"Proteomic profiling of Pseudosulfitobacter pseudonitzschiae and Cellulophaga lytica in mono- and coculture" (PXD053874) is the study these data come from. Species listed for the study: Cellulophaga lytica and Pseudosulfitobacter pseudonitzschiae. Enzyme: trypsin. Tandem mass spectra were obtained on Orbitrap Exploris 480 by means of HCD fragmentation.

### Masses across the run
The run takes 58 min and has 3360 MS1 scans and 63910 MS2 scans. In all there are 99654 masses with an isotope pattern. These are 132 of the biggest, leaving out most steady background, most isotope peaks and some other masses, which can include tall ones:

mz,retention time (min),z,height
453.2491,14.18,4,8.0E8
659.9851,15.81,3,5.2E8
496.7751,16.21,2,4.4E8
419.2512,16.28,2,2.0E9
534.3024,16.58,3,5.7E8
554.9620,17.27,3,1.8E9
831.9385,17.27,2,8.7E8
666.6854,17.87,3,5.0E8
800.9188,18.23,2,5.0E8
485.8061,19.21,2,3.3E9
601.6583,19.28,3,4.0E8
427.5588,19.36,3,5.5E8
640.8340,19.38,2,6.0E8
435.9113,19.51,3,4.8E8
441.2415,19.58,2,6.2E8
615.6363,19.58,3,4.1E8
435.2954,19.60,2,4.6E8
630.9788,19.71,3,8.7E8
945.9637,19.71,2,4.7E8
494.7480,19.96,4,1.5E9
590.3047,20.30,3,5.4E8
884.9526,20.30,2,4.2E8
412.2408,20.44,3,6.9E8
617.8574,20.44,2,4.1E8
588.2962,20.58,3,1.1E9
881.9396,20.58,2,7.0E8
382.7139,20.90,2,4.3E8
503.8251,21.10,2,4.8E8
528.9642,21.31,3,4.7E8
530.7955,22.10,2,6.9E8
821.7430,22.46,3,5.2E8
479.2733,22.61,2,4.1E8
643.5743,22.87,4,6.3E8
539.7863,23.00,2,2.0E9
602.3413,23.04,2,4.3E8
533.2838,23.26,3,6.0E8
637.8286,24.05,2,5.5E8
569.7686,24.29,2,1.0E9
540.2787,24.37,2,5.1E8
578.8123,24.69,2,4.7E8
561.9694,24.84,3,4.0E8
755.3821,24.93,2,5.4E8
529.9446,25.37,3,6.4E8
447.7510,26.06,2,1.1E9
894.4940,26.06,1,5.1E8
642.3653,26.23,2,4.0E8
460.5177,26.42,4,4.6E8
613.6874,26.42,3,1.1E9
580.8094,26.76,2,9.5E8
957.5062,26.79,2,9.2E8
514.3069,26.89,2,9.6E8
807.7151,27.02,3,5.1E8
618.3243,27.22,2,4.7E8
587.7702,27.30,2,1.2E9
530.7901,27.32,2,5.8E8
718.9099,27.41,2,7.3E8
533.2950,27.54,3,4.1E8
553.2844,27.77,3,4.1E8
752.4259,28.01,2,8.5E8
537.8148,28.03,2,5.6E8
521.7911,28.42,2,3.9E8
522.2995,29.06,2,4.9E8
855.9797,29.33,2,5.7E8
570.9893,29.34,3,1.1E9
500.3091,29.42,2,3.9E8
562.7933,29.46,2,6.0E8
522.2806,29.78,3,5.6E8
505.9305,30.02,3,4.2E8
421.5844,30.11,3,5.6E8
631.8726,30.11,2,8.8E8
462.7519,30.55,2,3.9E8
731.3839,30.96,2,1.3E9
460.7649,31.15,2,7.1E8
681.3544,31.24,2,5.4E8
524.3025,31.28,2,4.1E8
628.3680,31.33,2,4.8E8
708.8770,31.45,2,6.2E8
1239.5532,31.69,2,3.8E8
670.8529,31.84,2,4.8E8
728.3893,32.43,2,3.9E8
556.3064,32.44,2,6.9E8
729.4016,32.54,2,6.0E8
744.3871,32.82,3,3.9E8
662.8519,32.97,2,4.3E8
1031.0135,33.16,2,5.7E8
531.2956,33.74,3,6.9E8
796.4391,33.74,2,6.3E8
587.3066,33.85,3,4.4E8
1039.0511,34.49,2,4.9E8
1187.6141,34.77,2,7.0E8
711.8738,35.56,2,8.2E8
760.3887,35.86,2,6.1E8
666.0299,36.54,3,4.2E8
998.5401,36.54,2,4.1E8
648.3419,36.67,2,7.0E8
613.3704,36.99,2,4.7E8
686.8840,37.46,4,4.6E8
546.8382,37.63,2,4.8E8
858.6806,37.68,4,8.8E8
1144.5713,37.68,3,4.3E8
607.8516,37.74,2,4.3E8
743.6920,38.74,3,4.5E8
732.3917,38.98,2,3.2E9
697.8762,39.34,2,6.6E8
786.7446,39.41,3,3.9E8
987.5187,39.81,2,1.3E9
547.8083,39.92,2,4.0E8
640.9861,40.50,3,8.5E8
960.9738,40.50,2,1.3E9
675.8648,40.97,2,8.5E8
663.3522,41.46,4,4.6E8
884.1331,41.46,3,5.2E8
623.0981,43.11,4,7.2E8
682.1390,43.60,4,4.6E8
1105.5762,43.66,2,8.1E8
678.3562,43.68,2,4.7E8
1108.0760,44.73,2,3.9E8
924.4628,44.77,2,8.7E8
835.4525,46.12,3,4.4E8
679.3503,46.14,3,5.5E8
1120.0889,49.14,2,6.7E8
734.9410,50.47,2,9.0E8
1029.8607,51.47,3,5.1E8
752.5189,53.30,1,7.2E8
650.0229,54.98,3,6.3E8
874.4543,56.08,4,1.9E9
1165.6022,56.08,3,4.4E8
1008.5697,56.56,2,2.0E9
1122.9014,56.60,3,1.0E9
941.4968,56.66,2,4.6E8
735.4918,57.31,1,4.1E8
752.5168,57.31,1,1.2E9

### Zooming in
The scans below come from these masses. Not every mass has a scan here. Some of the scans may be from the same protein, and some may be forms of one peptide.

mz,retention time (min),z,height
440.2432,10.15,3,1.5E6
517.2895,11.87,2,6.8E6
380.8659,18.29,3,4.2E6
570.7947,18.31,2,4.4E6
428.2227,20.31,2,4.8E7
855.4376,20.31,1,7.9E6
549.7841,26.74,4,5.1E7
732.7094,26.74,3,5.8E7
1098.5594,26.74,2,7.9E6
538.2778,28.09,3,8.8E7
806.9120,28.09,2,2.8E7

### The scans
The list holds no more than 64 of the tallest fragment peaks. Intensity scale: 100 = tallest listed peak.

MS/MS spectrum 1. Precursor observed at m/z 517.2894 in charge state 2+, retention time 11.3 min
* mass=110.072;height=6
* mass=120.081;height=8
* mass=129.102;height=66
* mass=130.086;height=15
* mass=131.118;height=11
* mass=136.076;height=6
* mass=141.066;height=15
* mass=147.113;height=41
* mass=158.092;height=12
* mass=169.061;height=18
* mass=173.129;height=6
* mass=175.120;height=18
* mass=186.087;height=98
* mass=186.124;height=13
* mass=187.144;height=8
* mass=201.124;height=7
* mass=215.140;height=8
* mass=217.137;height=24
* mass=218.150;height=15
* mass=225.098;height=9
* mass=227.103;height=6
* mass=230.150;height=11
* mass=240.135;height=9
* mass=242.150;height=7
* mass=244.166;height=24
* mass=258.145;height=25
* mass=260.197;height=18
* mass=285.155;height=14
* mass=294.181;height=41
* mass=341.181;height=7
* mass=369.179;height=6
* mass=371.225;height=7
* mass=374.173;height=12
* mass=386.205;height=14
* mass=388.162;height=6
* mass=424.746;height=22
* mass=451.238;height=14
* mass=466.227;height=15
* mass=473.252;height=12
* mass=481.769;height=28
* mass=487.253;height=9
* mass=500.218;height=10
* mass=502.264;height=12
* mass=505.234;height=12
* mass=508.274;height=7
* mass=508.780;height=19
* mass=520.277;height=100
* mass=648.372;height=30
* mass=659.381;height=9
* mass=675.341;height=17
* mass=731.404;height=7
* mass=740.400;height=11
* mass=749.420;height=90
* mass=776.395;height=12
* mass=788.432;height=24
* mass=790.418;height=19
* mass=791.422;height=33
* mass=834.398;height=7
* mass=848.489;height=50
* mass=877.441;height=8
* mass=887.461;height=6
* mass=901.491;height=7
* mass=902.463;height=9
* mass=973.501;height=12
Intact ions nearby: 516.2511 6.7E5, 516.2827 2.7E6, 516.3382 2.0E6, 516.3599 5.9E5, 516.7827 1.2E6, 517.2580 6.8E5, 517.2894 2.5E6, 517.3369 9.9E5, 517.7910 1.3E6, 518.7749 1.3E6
Possible identities: {"ANVTKPEFK": "high"}
Source protein: Aldehyde Dehydrogenase (Celly_1449, F0RIE5)
Marked peaks:
* mass=110.072;height=6 ?
* mass=120.081;height=8 immonium F
* mass=129.102;height=66 y1-H2O+
* mass=130.086;height=15 y1-NH3+
* mass=131.118;height=11 ?
* mass=136.076;height=6 ?
* mass=141.066;height=15 ?
* mass=147.113;height=41 y1+
* mass=158.092;height=12 a2+
* mass=169.061;height=18 b2-NH3+
* mass=173.129;height=6 internal VT-CO
* mass=175.120;height=18 ?
* mass=186.087;height=98 b2+
* mass=186.124;height=13 ?
* mass=187.144;height=8 ?
* mass=201.124;height=7 internal VT
* mass=215.140;height=8 ?
* mass=217.137;height=24 ?
* mass=218.150;height=15 ?
* mass=225.098;height=9 ?
* mass=227.103;height=6 internal PE
* mass=230.150;height=11 internal TK
* mass=240.135;height=9 ?
* mass=242.150;height=7 ?
* mass=244.166;height=24 ?
* mass=258.145;height=25 ?
* mass=260.197;height=18 ?
* mass=285.155;height=14 b3+
* mass=294.181;height=41 y2+
* mass=341.181;height=7 ?
* mass=369.179;height=6 b4-NH3+
* mass=371.225;height=7 ?
* mass=374.173;height=12 internal PEF
* mass=386.205;height=14 b4+
* mass=388.162;height=6 ?
* mass=424.746;height=22 y7++
* mass=451.238;height=14 ?
* mass=466.227;height=15 ?
* mass=473.252;height=12 y8-NH3++
* mass=481.769;height=28 y8++
* mass=487.253;height=9 ?
* mass=500.218;height=10 ?
* mass=502.264;height=12 y4-H2O+
* mass=505.234;height=12 ?
* mass=508.274;height=7 ?
* mass=508.780;height=19 parent-NH3++
* mass=520.277;height=100 y4+
* mass=648.372;height=30 y5+
* mass=659.381;height=9 ?
* mass=675.341;height=17 ?
* mass=731.404;height=7 y6-H2O+
* mass=740.400;height=11 b7+
* mass=749.420;height=90 y6+
* mass=776.395;height=12 ?
* mass=788.432;height=24 ?
* mass=790.418;height=19 ?
* mass=791.422;height=33 ?
* mass=834.398;height=7 ?
* mass=848.489;height=50 y7+
* mass=877.441;height=8 ?
* mass=887.461;height=6 b8+
* mass=901.491;height=7 ?
* mass=902.463;height=9 ?
* mass=973.501;height=12 ?

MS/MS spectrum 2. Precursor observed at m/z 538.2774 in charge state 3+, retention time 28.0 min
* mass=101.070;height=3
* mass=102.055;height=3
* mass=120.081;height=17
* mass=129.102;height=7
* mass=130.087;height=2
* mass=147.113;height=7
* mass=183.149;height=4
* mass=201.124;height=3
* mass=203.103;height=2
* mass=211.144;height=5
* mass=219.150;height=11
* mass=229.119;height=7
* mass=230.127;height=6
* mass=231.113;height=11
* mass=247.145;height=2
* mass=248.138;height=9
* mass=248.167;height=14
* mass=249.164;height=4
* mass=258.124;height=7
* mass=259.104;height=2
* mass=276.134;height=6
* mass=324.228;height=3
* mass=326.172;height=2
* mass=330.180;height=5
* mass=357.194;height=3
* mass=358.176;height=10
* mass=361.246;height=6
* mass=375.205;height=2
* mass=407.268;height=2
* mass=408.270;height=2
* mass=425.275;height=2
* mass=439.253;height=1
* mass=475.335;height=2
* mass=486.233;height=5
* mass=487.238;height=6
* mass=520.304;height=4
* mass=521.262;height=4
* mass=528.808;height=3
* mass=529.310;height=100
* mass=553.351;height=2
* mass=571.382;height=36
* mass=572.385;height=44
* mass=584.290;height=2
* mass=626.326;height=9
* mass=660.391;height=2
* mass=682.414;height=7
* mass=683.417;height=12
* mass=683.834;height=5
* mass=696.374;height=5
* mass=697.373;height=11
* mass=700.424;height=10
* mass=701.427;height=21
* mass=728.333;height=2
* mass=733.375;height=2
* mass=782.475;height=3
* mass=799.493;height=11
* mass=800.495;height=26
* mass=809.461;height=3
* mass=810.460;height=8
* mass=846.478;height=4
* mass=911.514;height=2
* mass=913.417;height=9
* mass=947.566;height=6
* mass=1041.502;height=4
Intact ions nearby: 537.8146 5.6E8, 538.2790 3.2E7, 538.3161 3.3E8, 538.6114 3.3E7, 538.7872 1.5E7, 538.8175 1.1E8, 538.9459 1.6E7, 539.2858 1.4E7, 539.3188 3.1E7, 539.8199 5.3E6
Possible identities: {"FVDPIKGQYFENR": "fairly high"}
Source protein: Aldehyde Dehydrogenase (Celly_1449, F0RIE5)
Marked peaks:
* mass=101.070;height=3 immonium Q
* mass=102.055;height=3 immonium E
* mass=120.081;height=17 immonium F
* mass=129.102;height=7 ?
* mass=130.087;height=2 ?
* mass=147.113;height=7 ?
* mass=183.149;height=4 ?
* mass=201.124;height=3 ?
* mass=203.103;height=2 ?
* mass=211.144;height=5 ?
* mass=219.150;height=11 a2+
* mass=229.119;height=7 ?
* mass=230.127;height=6 ?
* mass=231.113;height=11 ?
* mass=247.145;height=2 b2+
* mass=248.138;height=9 ?
* mass=248.167;height=14 ?
* mass=249.164;height=4 ?
* mass=258.124;height=7 ?
* mass=259.104;height=2 ?
* mass=276.134;height=6 ?
* mass=324.228;height=3 ?
* mass=326.172;height=2 ?
* mass=330.180;height=5 ?
* mass=357.194;height=3 ?
* mass=358.176;height=10 ?
* mass=361.246;height=6 ?
* mass=375.205;height=2 ?
* mass=407.268;height=2 ?
* mass=408.270;height=2 ?
* mass=425.275;height=2 ?
* mass=439.253;height=1 ?
* mass=475.335;height=2 ?
* mass=486.233;height=5 ?
* mass=487.238;height=6 ?
* mass=520.304;height=4 ?
* mass=521.262;height=4 y8++
* mass=528.808;height=3 ?
* mass=529.310;height=100 ?
* mass=553.351;height=2 ?
* mass=571.382;height=36 ?
* mass=572.385;height=44 ?
* mass=584.290;height=2 ?
* mass=626.326;height=9 y10++
* mass=660.391;height=2 ?
* mass=682.414;height=7 ?
* mass=683.417;height=12 ?
* mass=683.834;height=5 y11++
* mass=696.374;height=5 ?
* mass=697.373;height=11 ?
* mass=700.424;height=10 ?
* mass=701.427;height=21 ?
* mass=728.333;height=2 y5+
* mass=733.375;height=2 y12++
* mass=782.475;height=3 ?
* mass=799.493;height=11 ?
* mass=800.495;height=26 ?
* mass=809.461;height=3 ?
* mass=810.460;height=8 ?
* mass=846.478;height=4 ?
* mass=911.514;height=2 ?
* mass=913.417;height=9 y7+
* mass=947.566;height=6 ?
* mass=1041.502;height=4 y8+
Likely also present: QFVEPLITK, 2+, precursor 537.82. Ions: 147.113 y1+ | 276.134 b2+ | 361.246 y3+ | 375.205 b3+ | 571.382 y5+ | 700.424 y6+ | 799.493 y7+

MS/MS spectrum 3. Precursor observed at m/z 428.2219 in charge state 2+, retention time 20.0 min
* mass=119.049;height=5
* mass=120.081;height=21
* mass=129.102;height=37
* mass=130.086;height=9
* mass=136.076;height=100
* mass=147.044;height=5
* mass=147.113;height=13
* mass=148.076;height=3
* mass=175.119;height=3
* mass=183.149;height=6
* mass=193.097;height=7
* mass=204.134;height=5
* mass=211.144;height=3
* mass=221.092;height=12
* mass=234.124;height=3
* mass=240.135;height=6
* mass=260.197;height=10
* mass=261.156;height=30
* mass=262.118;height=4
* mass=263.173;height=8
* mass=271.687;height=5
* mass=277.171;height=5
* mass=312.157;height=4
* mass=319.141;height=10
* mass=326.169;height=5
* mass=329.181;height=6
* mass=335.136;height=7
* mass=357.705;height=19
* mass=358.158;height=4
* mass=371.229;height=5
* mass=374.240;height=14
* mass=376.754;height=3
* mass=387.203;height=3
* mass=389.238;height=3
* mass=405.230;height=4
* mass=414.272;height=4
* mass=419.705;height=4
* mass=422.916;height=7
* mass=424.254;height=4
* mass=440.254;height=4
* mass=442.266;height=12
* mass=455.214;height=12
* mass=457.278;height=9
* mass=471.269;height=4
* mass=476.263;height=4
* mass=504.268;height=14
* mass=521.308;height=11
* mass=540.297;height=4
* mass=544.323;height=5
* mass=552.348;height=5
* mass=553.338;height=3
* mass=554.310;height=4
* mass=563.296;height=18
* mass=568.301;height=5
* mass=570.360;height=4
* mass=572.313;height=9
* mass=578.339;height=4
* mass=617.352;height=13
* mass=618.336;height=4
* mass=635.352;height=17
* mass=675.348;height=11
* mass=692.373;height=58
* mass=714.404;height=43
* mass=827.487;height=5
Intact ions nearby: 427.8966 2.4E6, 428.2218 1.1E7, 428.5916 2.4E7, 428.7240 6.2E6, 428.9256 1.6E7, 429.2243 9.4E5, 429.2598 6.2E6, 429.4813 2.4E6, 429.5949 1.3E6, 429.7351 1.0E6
Possible identities: {"YGNFIGGK": "high"}
Source protein: Aldehyde Dehydrogenase (Celly_1449, F0RIE5)
Marked peaks:
* mass=119.049;height=5 ?
* mass=120.081;height=21 immonium F
* mass=129.102;height=37 y1-H2O+
* mass=130.086;height=9 y1-NH3+
* mass=136.076;height=100 immonium Y
* mass=147.044;height=5 ?
* mass=147.113;height=13 y1+
* mass=148.076;height=3 ?
* mass=175.119;height=3 ?
* mass=183.149;height=6 ?
* mass=193.097;height=7 a2+
* mass=204.134;height=5 y2+
* mass=211.144;height=3 ?
* mass=221.092;height=12 b2+
* mass=234.124;height=3 internal NF-CO
* mass=240.135;height=6 ?
* mass=260.197;height=10 ?
* mass=261.156;height=30 y3+
* mass=262.118;height=4 internal NF
* mass=263.173;height=8 ?
* mass=271.687;height=5 ?
* mass=277.171;height=5 ?
* mass=312.157;height=4 ?
* mass=319.141;height=10 internal GNF
* mass=326.169;height=5 ?
* mass=329.181;height=6 ?
* mass=335.136;height=7 b3+
* mass=357.705;height=19 ?
* mass=358.158;height=4 ?
* mass=371.229;height=5 ?
* mass=374.240;height=14 y4+
* mass=376.754;height=3 ?
* mass=387.203;height=3 ?
* mass=389.238;height=3 ?
* mass=405.230;height=4 ?
* mass=414.272;height=4 ?
* mass=419.705;height=4 parent-NH3++
* mass=422.916;height=7 ?
* mass=424.254;height=4 ?
* mass=440.254;height=4 ?
* mass=442.266;height=12 ?
* mass=455.214;height=12 ?
* mass=457.278;height=9 ?
* mass=471.269;height=4 ?
* mass=476.263;height=4 ?
* mass=504.268;height=14 ?
* mass=521.308;height=11 y5+
* mass=540.297;height=4 ?
* mass=544.323;height=5 ?
* mass=552.348;height=5 ?
* mass=553.338;height=3 ?
* mass=554.310;height=4 ?
* mass=563.296;height=18 ?
* mass=568.301;height=5 ?
* mass=570.360;height=4 ?
* mass=572.313;height=9 ?
* mass=578.339;height=4 ?
* mass=617.352;height=13 ?
* mass=618.336;height=4 ?
* mass=635.352;height=17 y6+
* mass=675.348;height=11 y7-NH3+
* mass=692.373;height=58 y7+
* mass=714.404;height=43 ?
* mass=827.487;height=5 ?
Likely also present: KAEKLPLDELK, 3+, precursor 428.59. Ions: 260.197 y2+ | 329.181 b3+ | 389.238 y3+ | 457.278 b4+ | 504.268 y4+ | 570.360 b5+ | 617.352 y5+ | 714.404 y6+ | 827.487 y7+

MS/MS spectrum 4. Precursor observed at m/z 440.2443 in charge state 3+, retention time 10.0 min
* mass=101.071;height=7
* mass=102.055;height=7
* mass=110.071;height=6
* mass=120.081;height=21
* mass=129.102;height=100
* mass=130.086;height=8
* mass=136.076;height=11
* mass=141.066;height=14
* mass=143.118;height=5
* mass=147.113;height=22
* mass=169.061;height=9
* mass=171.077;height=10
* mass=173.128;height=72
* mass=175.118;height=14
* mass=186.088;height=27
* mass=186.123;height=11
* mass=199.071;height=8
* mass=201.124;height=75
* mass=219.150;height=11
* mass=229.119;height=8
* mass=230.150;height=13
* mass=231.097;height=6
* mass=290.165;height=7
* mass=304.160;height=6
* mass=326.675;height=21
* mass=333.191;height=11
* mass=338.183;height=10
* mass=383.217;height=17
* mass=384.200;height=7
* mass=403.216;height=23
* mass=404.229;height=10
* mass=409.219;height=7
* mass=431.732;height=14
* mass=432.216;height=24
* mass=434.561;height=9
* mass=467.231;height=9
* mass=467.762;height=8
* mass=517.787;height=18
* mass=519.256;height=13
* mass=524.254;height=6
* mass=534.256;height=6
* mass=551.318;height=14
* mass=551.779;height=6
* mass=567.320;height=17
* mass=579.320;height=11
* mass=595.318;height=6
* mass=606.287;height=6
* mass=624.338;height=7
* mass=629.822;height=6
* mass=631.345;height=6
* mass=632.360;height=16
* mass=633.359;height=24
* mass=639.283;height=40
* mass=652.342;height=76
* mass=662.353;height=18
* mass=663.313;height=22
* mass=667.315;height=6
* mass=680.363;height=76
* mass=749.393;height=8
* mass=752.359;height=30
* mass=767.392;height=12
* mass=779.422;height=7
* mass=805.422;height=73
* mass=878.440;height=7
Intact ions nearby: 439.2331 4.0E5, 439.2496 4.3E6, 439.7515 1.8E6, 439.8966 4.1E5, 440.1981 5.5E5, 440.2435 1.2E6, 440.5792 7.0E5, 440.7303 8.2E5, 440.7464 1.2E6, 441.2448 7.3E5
Relative to scan 1, the neutral mass is about 285.15 Da heavier. The peaks in common include that scan's b2+. Shifted by that mass, divided by the ion's charge: that scan's y2+ to 579.320 (y4+ here), y4+ to 805.422 (y6+ here), y7++ to 567.320 (y9++ here), y8++ to 624.338 (y10++ here).
Possible identities: {"ANVTKPEFKER": "high"}
Source protein: Aldehyde Dehydrogenase (Celly_1449, F0RIE5)
Marked peaks:
* mass=101.071;height=7 ?
* mass=102.055;height=7 immonium E
* mass=110.071;height=6 ?
* mass=120.081;height=21 immonium F
* mass=129.102;height=100 ?
* mass=130.086;height=8 ?
* mass=136.076;height=11 ?
* mass=141.066;height=14 ?
* mass=143.118;height=5 ?
* mass=147.113;height=22 ?
* mass=169.061;height=9 b2-NH3+
* mass=171.077;height=10 ?
* mass=173.128;height=72 ?
* mass=175.118;height=14 y1+
* mass=186.088;height=27 b2+
* mass=186.123;height=11 ?
* mass=199.071;height=8 ?
* mass=201.124;height=75 ?
* mass=219.150;height=11 ?
* mass=229.119;height=8 ?
* mass=230.150;height=13 ?
* mass=231.097;height=6 ?
* mass=290.165;height=7 y4++
* mass=304.160;height=6 y2+
* mass=326.675;height=21 ?
* mass=333.191;height=11 ?
* mass=338.183;height=10 ?
* mass=383.217;height=17 ?
* mass=384.200;height=7 ?
* mass=403.216;height=23 y6++
* mass=404.229;height=10 ?
* mass=409.219;height=7 ?
* mass=431.732;height=14 ?
* mass=432.216;height=24 ?
* mass=434.561;height=9 parent-NH3+++
* mass=467.231;height=9 ?
* mass=467.762;height=8 ?
* mass=517.787;height=18 y8++
* mass=519.256;height=13 ?
* mass=524.254;height=6 ?
* mass=534.256;height=6 internal EFKE
* mass=551.318;height=14 ?
* mass=551.779;height=6 ?
* mass=567.320;height=17 y9++
* mass=579.320;height=11 y4+
* mass=595.318;height=6 ?
* mass=606.287;height=6 ?
* mass=624.338;height=7 y10++
* mass=629.822;height=6 ?
* mass=631.345;height=6 ?
* mass=632.360;height=16 ?
* mass=633.359;height=24 ?
* mass=639.283;height=40 ?
* mass=652.342;height=76 ?
* mass=662.353;height=18 ?
* mass=663.313;height=22 ?
* mass=667.315;height=6 ?
* mass=680.363;height=76 ?
* mass=749.393;height=8 ?
* mass=752.359;height=30 ?
* mass=767.392;height=12 ?
* mass=779.422;height=7 ?
* mass=805.422;height=73 y6+
* mass=878.440;height=7 ?
Likely also present: ESGSDAWK, 2+, precursor 440.20. Ions: 147.113 y1+ | 333.191 y2+ | 404.229 y3+ | 519.256 y4+ | 606.287 y5+ | 663.313 y6+

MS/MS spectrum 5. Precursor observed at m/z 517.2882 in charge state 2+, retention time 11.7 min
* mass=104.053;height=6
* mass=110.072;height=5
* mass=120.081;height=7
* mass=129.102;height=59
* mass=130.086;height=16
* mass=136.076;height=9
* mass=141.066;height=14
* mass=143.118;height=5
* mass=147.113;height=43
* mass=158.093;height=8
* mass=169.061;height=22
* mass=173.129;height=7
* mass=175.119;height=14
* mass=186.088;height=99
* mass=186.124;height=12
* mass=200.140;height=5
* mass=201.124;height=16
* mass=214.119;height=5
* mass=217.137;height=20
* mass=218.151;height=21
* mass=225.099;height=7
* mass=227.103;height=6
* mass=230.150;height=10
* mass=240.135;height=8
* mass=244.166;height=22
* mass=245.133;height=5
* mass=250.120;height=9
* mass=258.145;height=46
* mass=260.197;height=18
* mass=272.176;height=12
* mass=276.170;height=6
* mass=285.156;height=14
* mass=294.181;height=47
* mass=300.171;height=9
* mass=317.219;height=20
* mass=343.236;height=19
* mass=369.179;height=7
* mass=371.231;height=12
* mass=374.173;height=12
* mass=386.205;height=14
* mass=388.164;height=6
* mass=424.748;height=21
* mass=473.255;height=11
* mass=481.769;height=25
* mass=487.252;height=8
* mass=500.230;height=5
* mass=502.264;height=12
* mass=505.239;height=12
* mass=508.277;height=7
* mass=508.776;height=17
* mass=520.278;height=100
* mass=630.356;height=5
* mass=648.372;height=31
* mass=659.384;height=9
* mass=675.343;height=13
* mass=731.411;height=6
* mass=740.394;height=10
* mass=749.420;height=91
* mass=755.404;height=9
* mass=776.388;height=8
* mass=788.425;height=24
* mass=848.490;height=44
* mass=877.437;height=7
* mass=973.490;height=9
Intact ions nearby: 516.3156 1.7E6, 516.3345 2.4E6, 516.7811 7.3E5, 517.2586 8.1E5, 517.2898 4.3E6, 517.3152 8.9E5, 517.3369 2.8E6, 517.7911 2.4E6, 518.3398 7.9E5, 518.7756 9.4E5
Same precursor as scan 1 and at about the same time. The peaks in common include scan 1's y1+, y2+, y4+, y5+, y6+, y7+, y7++ and y8++.
Possible identities: {"ANVTKPEFK": "high"}
Source protein: Aldehyde Dehydrogenase (Celly_1449, F0RIE5)
Marked peaks:
* mass=104.053;height=6 ?
* mass=110.072;height=5 ?
* mass=120.081;height=7 immonium F
* mass=129.102;height=59 y1-H2O+
* mass=130.086;height=16 y1-NH3+
* mass=136.076;height=9 ?
* mass=141.066;height=14 ?
* mass=143.118;height=5 ?
* mass=147.113;height=43 y1+
* mass=158.093;height=8 a2+
* mass=169.061;height=22 b2-NH3+
* mass=173.129;height=7 internal VT-CO
* mass=175.119;height=14 ?
* mass=186.088;height=99 b2+
* mass=186.124;height=12 internal NV-CO
* mass=200.140;height=5 ?
* mass=201.124;height=16 internal VT
* mass=214.119;height=5 internal NV
* mass=217.137;height=20 ?
* mass=218.151;height=21 ?
* mass=225.099;height=7 ?
* mass=227.103;height=6 internal PE
* mass=230.150;height=10 internal TK
* mass=240.135;height=8 ?
* mass=244.166;height=22 ?
* mass=245.133;height=5 ?
* mass=250.120;height=9 ?
* mass=258.145;height=46 ?
* mass=260.197;height=18 ?
* mass=272.176;height=12 ?
* mass=276.170;height=6 y2-H2O+
* mass=285.156;height=14 b3+
* mass=294.181;height=47 y2+
* mass=300.171;height=9 ?
* mass=317.219;height=20 ?
* mass=343.236;height=19 ?
* mass=369.179;height=7 b4-NH3+
* mass=371.231;height=12 ?
* mass=374.173;height=12 internal PEF
* mass=386.205;height=14 b4+
* mass=388.164;height=6 ?
* mass=424.748;height=21 y7++
* mass=473.255;height=11 y8-NH3++
* mass=481.769;height=25 y8++
* mass=487.252;height=8 ?
* mass=500.230;height=5 ?
* mass=502.264;height=12 y4-H2O+
* mass=505.239;height=12 ?
* mass=508.277;height=7 parent-H2O++
* mass=508.776;height=17 parent-NH3++
* mass=520.278;height=100 y4+
* mass=630.356;height=5 y5-H2O+
* mass=648.372;height=31 y5+
* mass=659.384;height=9 ?
* mass=675.343;height=13 ?
* mass=731.411;height=6 y6-H2O+
* mass=740.394;height=10 b7+
* mass=749.420;height=91 y6+
* mass=755.404;height=9 ?
* mass=776.388;height=8 ?
* mass=788.425;height=24 ?
* mass=848.490;height=44 y7+
* mass=877.437;height=7 ?
* mass=973.490;height=9 ?

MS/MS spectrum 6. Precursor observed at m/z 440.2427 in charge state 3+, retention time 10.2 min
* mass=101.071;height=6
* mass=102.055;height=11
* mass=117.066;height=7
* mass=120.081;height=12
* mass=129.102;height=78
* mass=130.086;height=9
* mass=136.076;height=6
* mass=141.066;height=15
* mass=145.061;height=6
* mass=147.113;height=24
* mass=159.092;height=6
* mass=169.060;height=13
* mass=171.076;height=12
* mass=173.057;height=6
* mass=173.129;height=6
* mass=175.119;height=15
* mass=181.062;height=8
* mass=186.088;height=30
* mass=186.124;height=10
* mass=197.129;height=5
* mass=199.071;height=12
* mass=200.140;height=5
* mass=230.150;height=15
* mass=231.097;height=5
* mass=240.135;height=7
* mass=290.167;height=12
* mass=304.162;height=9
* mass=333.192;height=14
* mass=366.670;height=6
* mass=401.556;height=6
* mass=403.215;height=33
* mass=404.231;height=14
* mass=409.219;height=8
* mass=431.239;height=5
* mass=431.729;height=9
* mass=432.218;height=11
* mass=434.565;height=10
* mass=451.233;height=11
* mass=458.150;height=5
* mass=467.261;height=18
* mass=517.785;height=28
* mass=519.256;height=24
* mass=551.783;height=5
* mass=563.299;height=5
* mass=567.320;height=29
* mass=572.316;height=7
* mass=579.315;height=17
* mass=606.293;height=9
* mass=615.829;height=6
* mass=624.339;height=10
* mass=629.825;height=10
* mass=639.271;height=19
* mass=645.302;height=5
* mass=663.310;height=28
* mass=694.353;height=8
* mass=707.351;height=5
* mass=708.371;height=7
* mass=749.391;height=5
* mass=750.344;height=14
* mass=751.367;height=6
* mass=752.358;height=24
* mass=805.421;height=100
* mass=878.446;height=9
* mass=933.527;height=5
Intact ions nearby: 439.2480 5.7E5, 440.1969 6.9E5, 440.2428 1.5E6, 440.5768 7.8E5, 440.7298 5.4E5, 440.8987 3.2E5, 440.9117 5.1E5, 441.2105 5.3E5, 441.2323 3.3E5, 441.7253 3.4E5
The same precursor as scan 4 and at about the same time. Shared peaks include scan 4's y1+, y2+, y4++, y6+, y6++, y8++, y9++ and y10++.
Possible identities: {"ANVTKPEFKER": "high"}
Source protein: Aldehyde Dehydrogenase (Celly_1449, F0RIE5)
Marked peaks:
* mass=101.071;height=6 ?
* mass=102.055;height=11 immonium E
* mass=117.066;height=7 ?
* mass=120.081;height=12 immonium F
* mass=129.102;height=78 ?
* mass=130.086;height=9 ?
* mass=136.076;height=6 ?
* mass=141.066;height=15 ?
* mass=145.061;height=6 ?
* mass=147.113;height=24 ?
* mass=159.092;height=6 ?
* mass=169.060;height=13 b2-NH3+
* mass=171.076;height=12 ?
* mass=173.057;height=6 ?
* mass=173.129;height=6 ?
* mass=175.119;height=15 y1+
* mass=181.062;height=8 ?
* mass=186.088;height=30 b2+
* mass=186.124;height=10 ?
* mass=197.129;height=5 ?
* mass=199.071;height=12 ?
* mass=200.140;height=5 ?
* mass=230.150;height=15 ?
* mass=231.097;height=5 ?
* mass=240.135;height=7 ?
* mass=290.167;height=12 y4++
* mass=304.162;height=9 y2+
* mass=333.192;height=14 ?
* mass=366.670;height=6 ?
* mass=401.556;height=6 ?
* mass=403.215;height=33 y6++
* mass=404.231;height=14 ?
* mass=409.219;height=8 ?
* mass=431.239;height=5 ?
* mass=431.729;height=9 ?
* mass=432.218;height=11 ?
* mass=434.565;height=10 parent-NH3+++
* mass=451.233;height=11 ?
* mass=458.150;height=5 ?
* mass=467.261;height=18 y7++
* mass=517.785;height=28 y8++
* mass=519.256;height=24 ?
* mass=551.783;height=5 ?
* mass=563.299;height=5 ?
* mass=567.320;height=29 y9++
* mass=572.316;height=7 ?
* mass=579.315;height=17 ?
* mass=606.293;height=9 ?
* mass=615.829;height=6 y10-NH3++
* mass=624.339;height=10 y10++
* mass=629.825;height=10 ?
* mass=639.271;height=19 ?
* mass=645.302;height=5 ?
* mass=663.310;height=28 ?
* mass=694.353;height=8 ?
* mass=707.351;height=5 ?
* mass=708.371;height=7 y5+
* mass=749.391;height=5 ?
* mass=750.344;height=14 ?
* mass=751.367;height=6 ?
* mass=752.358;height=24 ?
* mass=805.421;height=100 y6+
* mass=878.446;height=9 ?
* mass=933.527;height=5 ?
Likely also present: ESGSDAWK, 2+, precursor 440.20. Ions: 147.113 y1+ | 333.192 y2+ | 404.231 y3+ | 519.256 y4+ | 606.293 y5+ | 663.310 y6+ | 750.344 y7+

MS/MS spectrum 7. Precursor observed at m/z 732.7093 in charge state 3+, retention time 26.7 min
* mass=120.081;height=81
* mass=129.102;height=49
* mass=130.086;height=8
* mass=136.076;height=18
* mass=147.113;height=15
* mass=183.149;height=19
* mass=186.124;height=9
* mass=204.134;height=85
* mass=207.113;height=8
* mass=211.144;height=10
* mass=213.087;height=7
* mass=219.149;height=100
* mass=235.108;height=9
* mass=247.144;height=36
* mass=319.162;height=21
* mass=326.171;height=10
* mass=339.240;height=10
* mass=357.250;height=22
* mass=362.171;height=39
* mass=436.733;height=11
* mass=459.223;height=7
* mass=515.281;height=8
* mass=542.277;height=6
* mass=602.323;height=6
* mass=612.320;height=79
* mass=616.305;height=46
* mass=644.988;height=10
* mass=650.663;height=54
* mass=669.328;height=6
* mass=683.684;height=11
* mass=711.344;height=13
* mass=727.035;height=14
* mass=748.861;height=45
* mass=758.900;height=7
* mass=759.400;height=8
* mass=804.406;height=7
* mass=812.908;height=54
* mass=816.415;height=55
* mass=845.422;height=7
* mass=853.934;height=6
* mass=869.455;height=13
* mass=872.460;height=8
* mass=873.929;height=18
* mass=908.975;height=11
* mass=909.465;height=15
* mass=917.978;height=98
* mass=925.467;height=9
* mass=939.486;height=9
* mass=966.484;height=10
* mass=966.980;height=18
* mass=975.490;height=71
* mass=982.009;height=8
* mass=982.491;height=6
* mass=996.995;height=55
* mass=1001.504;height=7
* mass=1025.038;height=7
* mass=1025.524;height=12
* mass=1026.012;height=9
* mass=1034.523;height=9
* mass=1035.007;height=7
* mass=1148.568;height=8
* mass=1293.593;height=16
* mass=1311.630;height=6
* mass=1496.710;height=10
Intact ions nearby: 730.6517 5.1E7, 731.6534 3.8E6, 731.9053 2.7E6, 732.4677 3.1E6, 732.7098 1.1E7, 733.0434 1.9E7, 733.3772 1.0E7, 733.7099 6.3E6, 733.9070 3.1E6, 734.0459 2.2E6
Against scan 2, this peptide measures about 583.30 Da heavier. Shared peaks include that scan's b2+. Shifted by that mass, divided by the ion's charge: that scan's y5+ to 1311.630 (y11+ here), y7+ to 1496.710 (y13+ here), y8++ to 812.908 (y14++ here), y10++ to 917.978 (y16++ here), y11++ to 975.490 (y17++ here).
Possible identities: {"FVDPIKGQYFENRSPVDGK": "high"}
Source protein: Aldehyde Dehydrogenase (Celly_1449, F0RIE5)
Marked peaks:
* mass=120.081;height=81 immonium F
* mass=129.102;height=49 y1-H2O+
* mass=130.086;height=8 y1-NH3+
* mass=136.076;height=18 immonium Y
* mass=147.113;height=15 y1+
* mass=183.149;height=19 internal PI-CO
* mass=186.124;height=9 y2-H2O+
* mass=204.134;height=85 y2+
* mass=207.113;height=8 ?
* mass=211.144;height=10 internal PI
* mass=213.087;height=7 internal DP
* mass=219.149;height=100 a2+
* mass=235.108;height=9 ?
* mass=247.144;height=36 b2+
* mass=319.162;height=21 y3+
* mass=326.171;height=10 internal DPI
* mass=339.240;height=10 internal PIK
* mass=357.250;height=22 ?
* mass=362.171;height=39 b3+
* mass=436.733;height=11 y8++
* mass=459.223;height=7 b4+
* mass=515.281;height=8 y5+
* mass=542.277;height=6 ?
* mass=602.323;height=6 ?
* mass=612.320;height=79 y16+++
* mass=616.305;height=46 ?
* mass=644.988;height=10 ?
* mass=650.663;height=54 y17+++
* mass=669.328;height=6 ?
* mass=683.684;height=11 y18+++
* mass=711.344;height=13 b12-NH3++
* mass=727.035;height=14 parent-NH3+++
* mass=748.861;height=45 y13++
* mass=758.900;height=7 ?
* mass=759.400;height=8 ?
* mass=804.406;height=7 ?
* mass=812.908;height=54 y14++
* mass=816.415;height=55 ?
* mass=845.422;height=7 ?
* mass=853.934;height=6 ?
* mass=869.455;height=13 y15++
* mass=872.460;height=8 y8+
* mass=873.929;height=18 ?
* mass=908.975;height=11 y16-H2O++
* mass=909.465;height=15 y16-NH3++
* mass=917.978;height=98 y16++
* mass=925.467;height=9 ?
* mass=939.486;height=9 b16++
* mass=966.484;height=10 y17-H2O++
* mass=966.980;height=18 y17-NH3++
* mass=975.490;height=71 y17++
* mass=982.009;height=8 ?
* mass=982.491;height=6 ?
* mass=996.995;height=55 b17++
* mass=1001.504;height=7 y9+
* mass=1025.038;height=7 ?
* mass=1025.524;height=12 ?
* mass=1026.012;height=9 ?
* mass=1034.523;height=9 ?
* mass=1035.007;height=7 ?
* mass=1148.568;height=8 y10+
* mass=1293.593;height=16 ?
* mass=1311.630;height=6 y11+
* mass=1496.710;height=10 y13+

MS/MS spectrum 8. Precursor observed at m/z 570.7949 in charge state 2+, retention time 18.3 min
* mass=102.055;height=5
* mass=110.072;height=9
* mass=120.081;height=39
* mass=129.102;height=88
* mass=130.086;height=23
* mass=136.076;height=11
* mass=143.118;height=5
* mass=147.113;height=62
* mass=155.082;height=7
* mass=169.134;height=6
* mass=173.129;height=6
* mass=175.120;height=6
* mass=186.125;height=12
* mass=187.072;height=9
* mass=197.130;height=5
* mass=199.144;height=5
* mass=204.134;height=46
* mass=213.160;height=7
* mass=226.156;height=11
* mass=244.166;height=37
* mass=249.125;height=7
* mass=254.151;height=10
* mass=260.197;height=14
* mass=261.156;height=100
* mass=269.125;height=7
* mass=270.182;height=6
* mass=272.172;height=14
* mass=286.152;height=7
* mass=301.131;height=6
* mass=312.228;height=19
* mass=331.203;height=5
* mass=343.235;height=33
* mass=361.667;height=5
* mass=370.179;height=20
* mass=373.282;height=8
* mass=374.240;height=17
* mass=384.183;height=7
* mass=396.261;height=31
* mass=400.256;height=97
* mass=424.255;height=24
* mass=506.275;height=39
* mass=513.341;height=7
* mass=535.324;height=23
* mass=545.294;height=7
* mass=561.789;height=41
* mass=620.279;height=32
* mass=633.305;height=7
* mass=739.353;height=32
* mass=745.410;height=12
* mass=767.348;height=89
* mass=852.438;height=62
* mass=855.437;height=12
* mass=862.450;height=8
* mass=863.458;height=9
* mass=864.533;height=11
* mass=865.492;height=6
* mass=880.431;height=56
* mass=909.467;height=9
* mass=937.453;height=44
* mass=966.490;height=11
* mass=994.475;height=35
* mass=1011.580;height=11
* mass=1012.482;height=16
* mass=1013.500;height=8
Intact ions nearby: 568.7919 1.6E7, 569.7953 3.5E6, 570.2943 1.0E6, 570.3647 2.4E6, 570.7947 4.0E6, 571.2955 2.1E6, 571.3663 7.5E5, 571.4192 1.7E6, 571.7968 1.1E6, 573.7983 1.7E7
Compared with scan 3, the neutral mass is about 285.15 Da heavier. Shared peaks include that scan's y1+, y2+, y3+ and y4+. Shifted by that mass: scan 3's b3+ to 620.279 (b5+ here).
Possible identities: {"ERYGNFIGGK": "high"}
Source protein: Aldehyde Dehydrogenase (Celly_1449, F0RIE5)
Marked peaks:
* mass=102.055;height=5 a1+
* mass=110.072;height=9 ?
* mass=120.081;height=39 immonium F
* mass=129.102;height=88 y1-H2O+
* mass=130.086;height=23 y1-NH3+
* mass=136.076;height=11 immonium Y
* mass=143.118;height=5 ?
* mass=147.113;height=62 y1+
* mass=155.082;height=7 ?
* mass=169.134;height=6 ?
* mass=173.129;height=6 ?
* mass=175.120;height=6 ?
* mass=186.125;height=12 y2-H2O+
* mass=187.072;height=9 ?
* mass=197.130;height=5 ?
* mass=199.144;height=5 ?
* mass=204.134;height=46 y2+
* mass=213.160;height=7 ?
* mass=226.156;height=11 ?
* mass=244.166;height=37 ?
* mass=249.125;height=7 ?
* mass=254.151;height=10 ?
* mass=260.197;height=14 ?
* mass=261.156;height=100 y3+
* mass=269.125;height=7 b2-NH3+
* mass=270.182;height=6 ?
* mass=272.172;height=14 ?
* mass=286.152;height=7 b2+
* mass=301.131;height=6 ?
* mass=312.228;height=19 ?
* mass=331.203;height=5 ?
* mass=343.235;height=33 ?
* mass=361.667;height=5 ?
* mass=370.179;height=20 ?
* mass=373.282;height=8 ?
* mass=374.240;height=17 y4+
* mass=384.183;height=7 ?
* mass=396.261;height=31 ?
* mass=400.256;height=97 ?
* mass=424.255;height=24 ?
* mass=506.275;height=39 y9++
* mass=513.341;height=7 ?
* mass=535.324;height=23 ?
* mass=545.294;height=7 ?
* mass=561.789;height=41 parent-H2O++
* mass=620.279;height=32 b5+
* mass=633.305;height=7 ?
* mass=739.353;height=32 a6+
* mass=745.410;height=12 ?
* mass=767.348;height=89 b6+
* mass=852.438;height=62 a7+
* mass=855.437;height=12 y8+
* mass=862.450;height=8 ?
* mass=863.458;height=9 ?
* mass=864.533;height=11 ?
* mass=865.492;height=6 ?
* mass=880.431;height=56 b7+
* mass=909.467;height=9 ?
* mass=937.453;height=44 b8+
* mass=966.490;height=11 ?
* mass=994.475;height=35 b9+
* mass=1011.580;height=11 ?
* mass=1012.482;height=16 ?
* mass=1013.500;height=8 ?

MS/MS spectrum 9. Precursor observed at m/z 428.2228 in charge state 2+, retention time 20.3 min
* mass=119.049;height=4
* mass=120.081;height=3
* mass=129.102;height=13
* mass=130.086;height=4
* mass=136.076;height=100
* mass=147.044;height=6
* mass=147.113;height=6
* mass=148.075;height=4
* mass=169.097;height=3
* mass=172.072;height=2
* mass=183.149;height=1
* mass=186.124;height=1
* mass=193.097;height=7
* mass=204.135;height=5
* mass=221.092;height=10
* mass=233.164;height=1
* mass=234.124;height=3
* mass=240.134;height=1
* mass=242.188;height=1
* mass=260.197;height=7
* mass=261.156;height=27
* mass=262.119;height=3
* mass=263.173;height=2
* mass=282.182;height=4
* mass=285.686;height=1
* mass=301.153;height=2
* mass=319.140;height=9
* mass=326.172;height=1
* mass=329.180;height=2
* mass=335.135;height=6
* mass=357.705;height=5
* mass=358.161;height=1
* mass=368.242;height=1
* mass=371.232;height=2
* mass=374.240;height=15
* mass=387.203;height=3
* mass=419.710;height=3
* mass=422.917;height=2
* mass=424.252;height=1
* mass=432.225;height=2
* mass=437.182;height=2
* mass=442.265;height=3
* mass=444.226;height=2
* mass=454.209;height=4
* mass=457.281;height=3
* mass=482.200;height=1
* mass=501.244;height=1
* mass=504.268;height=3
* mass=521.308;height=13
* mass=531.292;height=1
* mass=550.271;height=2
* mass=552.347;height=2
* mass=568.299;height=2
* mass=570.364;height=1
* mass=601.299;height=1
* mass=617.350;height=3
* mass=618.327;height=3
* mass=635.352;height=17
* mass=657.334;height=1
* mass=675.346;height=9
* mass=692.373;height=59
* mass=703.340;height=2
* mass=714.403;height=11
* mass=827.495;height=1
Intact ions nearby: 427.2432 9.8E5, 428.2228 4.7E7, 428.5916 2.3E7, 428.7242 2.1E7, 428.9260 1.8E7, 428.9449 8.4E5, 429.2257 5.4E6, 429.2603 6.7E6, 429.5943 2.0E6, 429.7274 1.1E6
The same precursor as scan 3 and at about the same time. Recurring here: that scan's b3+, y1+, y2+, y3+, y4+, y5+, y6+ and y7+.
Possible identities: {"YGNFIGGK": "high"}
Source protein: Aldehyde Dehydrogenase (Celly_1449, F0RIE5)
Marked peaks:
* mass=119.049;height=4 ?
* mass=120.081;height=3 immonium F
* mass=129.102;height=13 y1-H2O+
* mass=130.086;height=4 y1-NH3+
* mass=136.076;height=100 immonium Y
* mass=147.044;height=6 ?
* mass=147.113;height=6 y1+
* mass=148.075;height=4 ?
* mass=169.097;height=3 ?
* mass=172.072;height=2 internal GN
* mass=183.149;height=1 ?
* mass=186.124;height=1 y2-H2O+
* mass=193.097;height=7 a2+
* mass=204.135;height=5 y2+
* mass=221.092;height=10 b2+
* mass=233.164;height=1 ?
* mass=234.124;height=3 internal NF-CO
* mass=240.134;height=1 ?
* mass=242.188;height=1 ?
* mass=260.197;height=7 ?
* mass=261.156;height=27 y3+
* mass=262.119;height=3 internal NF
* mass=263.173;height=2 ?
* mass=282.182;height=4 ?
* mass=285.686;height=1 ?
* mass=301.153;height=2 ?
* mass=319.140;height=9 internal GNF
* mass=326.172;height=1 ?
* mass=329.180;height=2 ?
* mass=335.135;height=6 b3+
* mass=357.705;height=5 ?
* mass=358.161;height=1 ?
* mass=368.242;height=1 ?
* mass=371.232;height=2 ?
* mass=374.240;height=15 y4+
* mass=387.203;height=3 ?
* mass=419.710;height=3 parent-NH3++
* mass=422.917;height=2 ?
* mass=424.252;height=1 ?
* mass=432.225;height=2 internal GNFI
* mass=437.182;height=2 ?
* mass=442.265;height=3 ?
* mass=444.226;height=2 ?
* mass=454.209;height=4 a4+
* mass=457.281;height=3 ?
* mass=482.200;height=1 b4+
* mass=501.244;height=1 ?
* mass=504.268;height=3 ?
* mass=521.308;height=13 y5+
* mass=531.292;height=1 ?
* mass=550.271;height=2 ?
* mass=552.347;height=2 ?
* mass=568.299;height=2 ?
* mass=570.364;height=1 ?
* mass=601.299;height=1 ?
* mass=617.350;height=3 ?
* mass=618.327;height=3 y6-NH3+
* mass=635.352;height=17 y6+
* mass=657.334;height=1 ?
* mass=675.346;height=9 y7-NH3+
* mass=692.373;height=59 y7+
* mass=703.340;height=2 ?
* mass=714.403;height=11 ?
* mass=827.495;height=1 ?
Likely also present: KAEKLPLDELK, 3+, precursor 428.59. Ions: 260.197 y2+ | 329.180 b3+ | 504.268 y4+ | 570.364 b5+ | 617.350 y5+ | 714.403 y6+

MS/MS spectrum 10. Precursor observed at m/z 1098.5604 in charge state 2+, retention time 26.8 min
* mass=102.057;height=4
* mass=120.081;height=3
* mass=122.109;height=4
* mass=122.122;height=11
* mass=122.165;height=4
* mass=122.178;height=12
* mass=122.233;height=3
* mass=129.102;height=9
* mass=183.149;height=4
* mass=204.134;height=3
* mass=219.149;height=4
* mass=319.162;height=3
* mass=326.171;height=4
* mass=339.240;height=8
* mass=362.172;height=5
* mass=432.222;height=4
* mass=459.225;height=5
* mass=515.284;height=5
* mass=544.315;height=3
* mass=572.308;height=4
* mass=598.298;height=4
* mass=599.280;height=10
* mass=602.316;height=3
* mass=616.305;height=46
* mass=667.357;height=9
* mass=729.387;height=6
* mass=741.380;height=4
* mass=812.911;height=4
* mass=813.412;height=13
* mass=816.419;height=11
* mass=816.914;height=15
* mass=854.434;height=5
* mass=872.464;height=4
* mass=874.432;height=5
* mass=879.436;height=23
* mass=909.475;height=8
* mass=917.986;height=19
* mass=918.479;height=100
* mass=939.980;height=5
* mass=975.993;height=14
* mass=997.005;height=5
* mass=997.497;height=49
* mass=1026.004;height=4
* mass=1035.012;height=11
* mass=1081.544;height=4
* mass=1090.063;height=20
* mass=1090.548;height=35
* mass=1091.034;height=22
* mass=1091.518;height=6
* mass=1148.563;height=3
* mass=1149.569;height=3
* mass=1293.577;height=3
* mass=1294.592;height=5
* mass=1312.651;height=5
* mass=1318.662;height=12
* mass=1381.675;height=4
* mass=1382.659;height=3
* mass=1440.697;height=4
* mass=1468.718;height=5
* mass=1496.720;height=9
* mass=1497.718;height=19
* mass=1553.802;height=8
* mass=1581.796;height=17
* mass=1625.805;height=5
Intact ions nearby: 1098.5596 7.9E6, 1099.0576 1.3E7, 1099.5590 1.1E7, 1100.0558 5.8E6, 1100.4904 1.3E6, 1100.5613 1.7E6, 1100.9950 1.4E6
The same neutral mass as scan 7, at another charge and at about the same time. Recurring here: that scan's y2+, y3+, y5+, y8+, y10+, y13+, y14++ and y16++.
Possible identities: {"FVDPIKGQYFENRSPVDGK": "high"}
Source protein: Aldehyde Dehydrogenase (Celly_1449, F0RIE5)
Marked peaks:
* mass=102.057;height=4 immonium E
* mass=120.081;height=3 immonium F
* mass=122.109;height=4 ?
* mass=122.122;height=11 ?
* mass=122.165;height=4 ?
* mass=122.178;height=12 ?
* mass=122.233;height=3 ?
* mass=129.102;height=9 y1-H2O+
* mass=183.149;height=4 ?
* mass=204.134;height=3 y2+
* mass=219.149;height=4 a2+
* mass=319.162;height=3 y3+
* mass=326.171;height=4 ?
* mass=339.240;height=8 ?
* mass=362.172;height=5 b3+
* mass=432.222;height=4 ?
* mass=459.225;height=5 b4+
* mass=515.284;height=5 y5+
* mass=544.315;height=3 a5+
* mass=572.308;height=4 b5+
* mass=598.298;height=4 ?
* mass=599.280;height=10 ?
* mass=602.316;height=3 y6+
* mass=616.305;height=46 ?
* mass=667.357;height=9 ?
* mass=729.387;height=6 ?
* mass=741.380;height=4 y7-NH3+
* mass=812.911;height=4 y14++
* mass=813.412;height=13 ?
* mass=816.419;height=11 ?
* mass=816.914;height=15 ?
* mass=854.434;height=5 ?
* mass=872.464;height=4 y8+
* mass=874.432;height=5 ?
* mass=879.436;height=23 ?
* mass=909.475;height=8 y16-NH3++
* mass=917.986;height=19 y16++
* mass=918.479;height=100 ?
* mass=939.980;height=5 ?
* mass=975.993;height=14 ?
* mass=997.005;height=5 b17++
* mass=997.497;height=49 ?
* mass=1026.004;height=4 ?
* mass=1035.012;height=11 ?
* mass=1081.544;height=4 ?
* mass=1090.063;height=20 ?
* mass=1090.548;height=35 ?
* mass=1091.034;height=22 ?
* mass=1091.518;height=6 ?
* mass=1148.563;height=3 y10+
* mass=1149.569;height=3 y10+ isotope
* mass=1293.577;height=3 ?
* mass=1294.592;height=5 y11-NH3+
* mass=1312.651;height=5 ?
* mass=1318.662;height=12 ?
* mass=1381.675;height=4 ?
* mass=1382.659;height=3 ?
* mass=1440.697;height=4 ?
* mass=1468.718;height=5 ?
* mass=1496.720;height=9 y13+
* mass=1497.718;height=19 ?
* mass=1553.802;height=8 ?
* mass=1581.796;height=17 ?
* mass=1625.805;height=5 ?

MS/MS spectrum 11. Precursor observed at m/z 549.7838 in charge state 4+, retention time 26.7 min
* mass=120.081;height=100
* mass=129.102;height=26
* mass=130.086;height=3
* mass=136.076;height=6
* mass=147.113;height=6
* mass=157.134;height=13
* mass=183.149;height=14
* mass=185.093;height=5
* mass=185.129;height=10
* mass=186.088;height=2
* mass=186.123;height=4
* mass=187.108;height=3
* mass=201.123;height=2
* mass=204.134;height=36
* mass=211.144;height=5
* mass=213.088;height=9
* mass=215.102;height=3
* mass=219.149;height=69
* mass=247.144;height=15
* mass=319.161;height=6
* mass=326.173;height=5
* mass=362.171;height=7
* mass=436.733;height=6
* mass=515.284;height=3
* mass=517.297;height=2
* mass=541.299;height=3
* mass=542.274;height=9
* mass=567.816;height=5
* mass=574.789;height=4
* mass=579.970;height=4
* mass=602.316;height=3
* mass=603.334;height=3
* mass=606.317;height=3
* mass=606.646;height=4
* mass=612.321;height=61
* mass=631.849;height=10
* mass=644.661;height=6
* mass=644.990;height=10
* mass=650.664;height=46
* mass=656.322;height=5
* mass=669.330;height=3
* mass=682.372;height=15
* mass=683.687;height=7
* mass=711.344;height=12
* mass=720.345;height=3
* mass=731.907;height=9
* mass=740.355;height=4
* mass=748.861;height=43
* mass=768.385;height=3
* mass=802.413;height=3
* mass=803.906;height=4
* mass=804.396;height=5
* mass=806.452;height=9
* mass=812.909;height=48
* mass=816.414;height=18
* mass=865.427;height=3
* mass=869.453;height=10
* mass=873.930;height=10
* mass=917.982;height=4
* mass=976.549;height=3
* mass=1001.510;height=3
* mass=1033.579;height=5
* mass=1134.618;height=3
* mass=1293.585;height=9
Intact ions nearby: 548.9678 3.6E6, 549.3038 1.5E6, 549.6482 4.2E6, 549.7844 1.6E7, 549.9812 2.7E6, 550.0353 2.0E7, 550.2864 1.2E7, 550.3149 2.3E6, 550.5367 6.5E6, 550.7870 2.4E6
The same neutral mass as scan 7, in a different charge state and at about the same time. The peaks in common include that scan's y9+, y13++, y14++, y15++, y16++, y16+++, y17+++ and y18+++.
Possible identities: {"FVDPIKGQYFENRSPVDGK": "high"}
Source protein: Aldehyde Dehydrogenase (Celly_1449, F0RIE5)
Marked peaks:
* mass=120.081;height=100 immonium F
* mass=129.102;height=26 y1-H2O+
* mass=130.086;height=3 y1-NH3+
* mass=136.076;height=6 immonium Y
* mass=147.113;height=6 y1+
* mass=157.134;height=13 ?
* mass=183.149;height=14 internal PI-CO
* mass=185.093;height=5 internal SP
* mass=185.129;height=10 ?
* mass=186.088;height=2 internal GQ
* mass=186.123;height=4 y2-H2O+
* mass=187.108;height=3 y2-NH3+
* mass=201.123;height=2 ?
* mass=204.134;height=36 y2+
* mass=211.144;height=5 internal PI
* mass=213.088;height=9 internal DP
* mass=215.102;height=3 internal VD
* mass=219.149;height=69 a2+
* mass=247.144;height=15 b2+
* mass=319.161;height=6 y3+
* mass=326.173;height=5 internal DPI
* mass=362.171;height=7 b3+
* mass=436.733;height=6 y8++
* mass=515.284;height=3 y5+
* mass=517.297;height=2 ?
* mass=541.299;height=3 ?
* mass=542.274;height=9 y14+++
* mass=567.816;height=5 ?
* mass=574.789;height=4 y10++
* mass=579.970;height=4 y15+++
* mass=602.316;height=3 y6+
* mass=603.334;height=3 ?
* mass=606.317;height=3 ?
* mass=606.646;height=4 ?
* mass=612.321;height=61 y16+++
* mass=631.849;height=10 ?
* mass=644.661;height=6 ?
* mass=644.990;height=10 ?
* mass=650.664;height=46 y17+++
* mass=656.322;height=5 y11++
* mass=669.330;height=3 ?
* mass=682.372;height=15 ?
* mass=683.687;height=7 y18+++
* mass=711.344;height=12 b12-NH3++
* mass=720.345;height=3 y12++
* mass=731.907;height=9 ?
* mass=740.355;height=4 y13-NH3++
* mass=748.861;height=43 y13++
* mass=768.385;height=3 ?
* mass=802.413;height=3 ?
* mass=803.906;height=4 y14-H2O++
* mass=804.396;height=5 y14-NH3++
* mass=806.452;height=9 ?
* mass=812.909;height=48 y14++
* mass=816.414;height=18 ?
* mass=865.427;height=3 ?
* mass=869.453;height=10 y15++
* mass=873.930;height=10 ?
* mass=917.982;height=4 y16++
* mass=976.549;height=3 ?
* mass=1001.510;height=3 y9+
* mass=1033.579;height=5 ?
* mass=1134.618;height=3 ?
* mass=1293.585;height=9 ?

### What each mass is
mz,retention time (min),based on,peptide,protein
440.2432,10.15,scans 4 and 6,ANVTKPEFKER,Aldehyde Dehydrogenase (F0RIE5)
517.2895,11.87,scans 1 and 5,ANVTKPEFK,Aldehyde Dehydrogenase (F0RIE5)
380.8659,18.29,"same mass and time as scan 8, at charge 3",ERYGNFIGGK,Aldehyde Dehydrogenase (F0RIE5)
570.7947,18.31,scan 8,ERYGNFIGGK,Aldehyde Dehydrogenase (F0RIE5)
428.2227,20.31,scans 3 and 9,YGNFIGGK,Aldehyde Dehydrogenase (F0RIE5)
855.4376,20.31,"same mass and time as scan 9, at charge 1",YGNFIGGK,Aldehyde Dehydrogenase (F0RIE5)
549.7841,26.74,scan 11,FVDPIKGQYFENRSPVDGK,Aldehyde Dehydrogenase (F0RIE5)
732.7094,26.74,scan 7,FVDPIKGQYFENRSPVDGK,Aldehyde Dehydrogenase (F0RIE5)
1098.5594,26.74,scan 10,FVDPIKGQYFENRSPVDGK,Aldehyde Dehydrogenase (F0RIE5)
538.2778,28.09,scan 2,FVDPIKGQYFENR,Aldehyde Dehydrogenase (F0RIE5)
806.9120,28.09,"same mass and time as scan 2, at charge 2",FVDPIKGQYFENR,Aldehyde Dehydrogenase (F0RIE5)

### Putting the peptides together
- Scans 1, 2, 3, 4, 5, 6, 7, 8, 9, 10 and 11: 6 peptides of Aldehyde Dehydrogenase (Celly_1449, F0RIE5). These scans cover residues 2-39 of its 500 residues.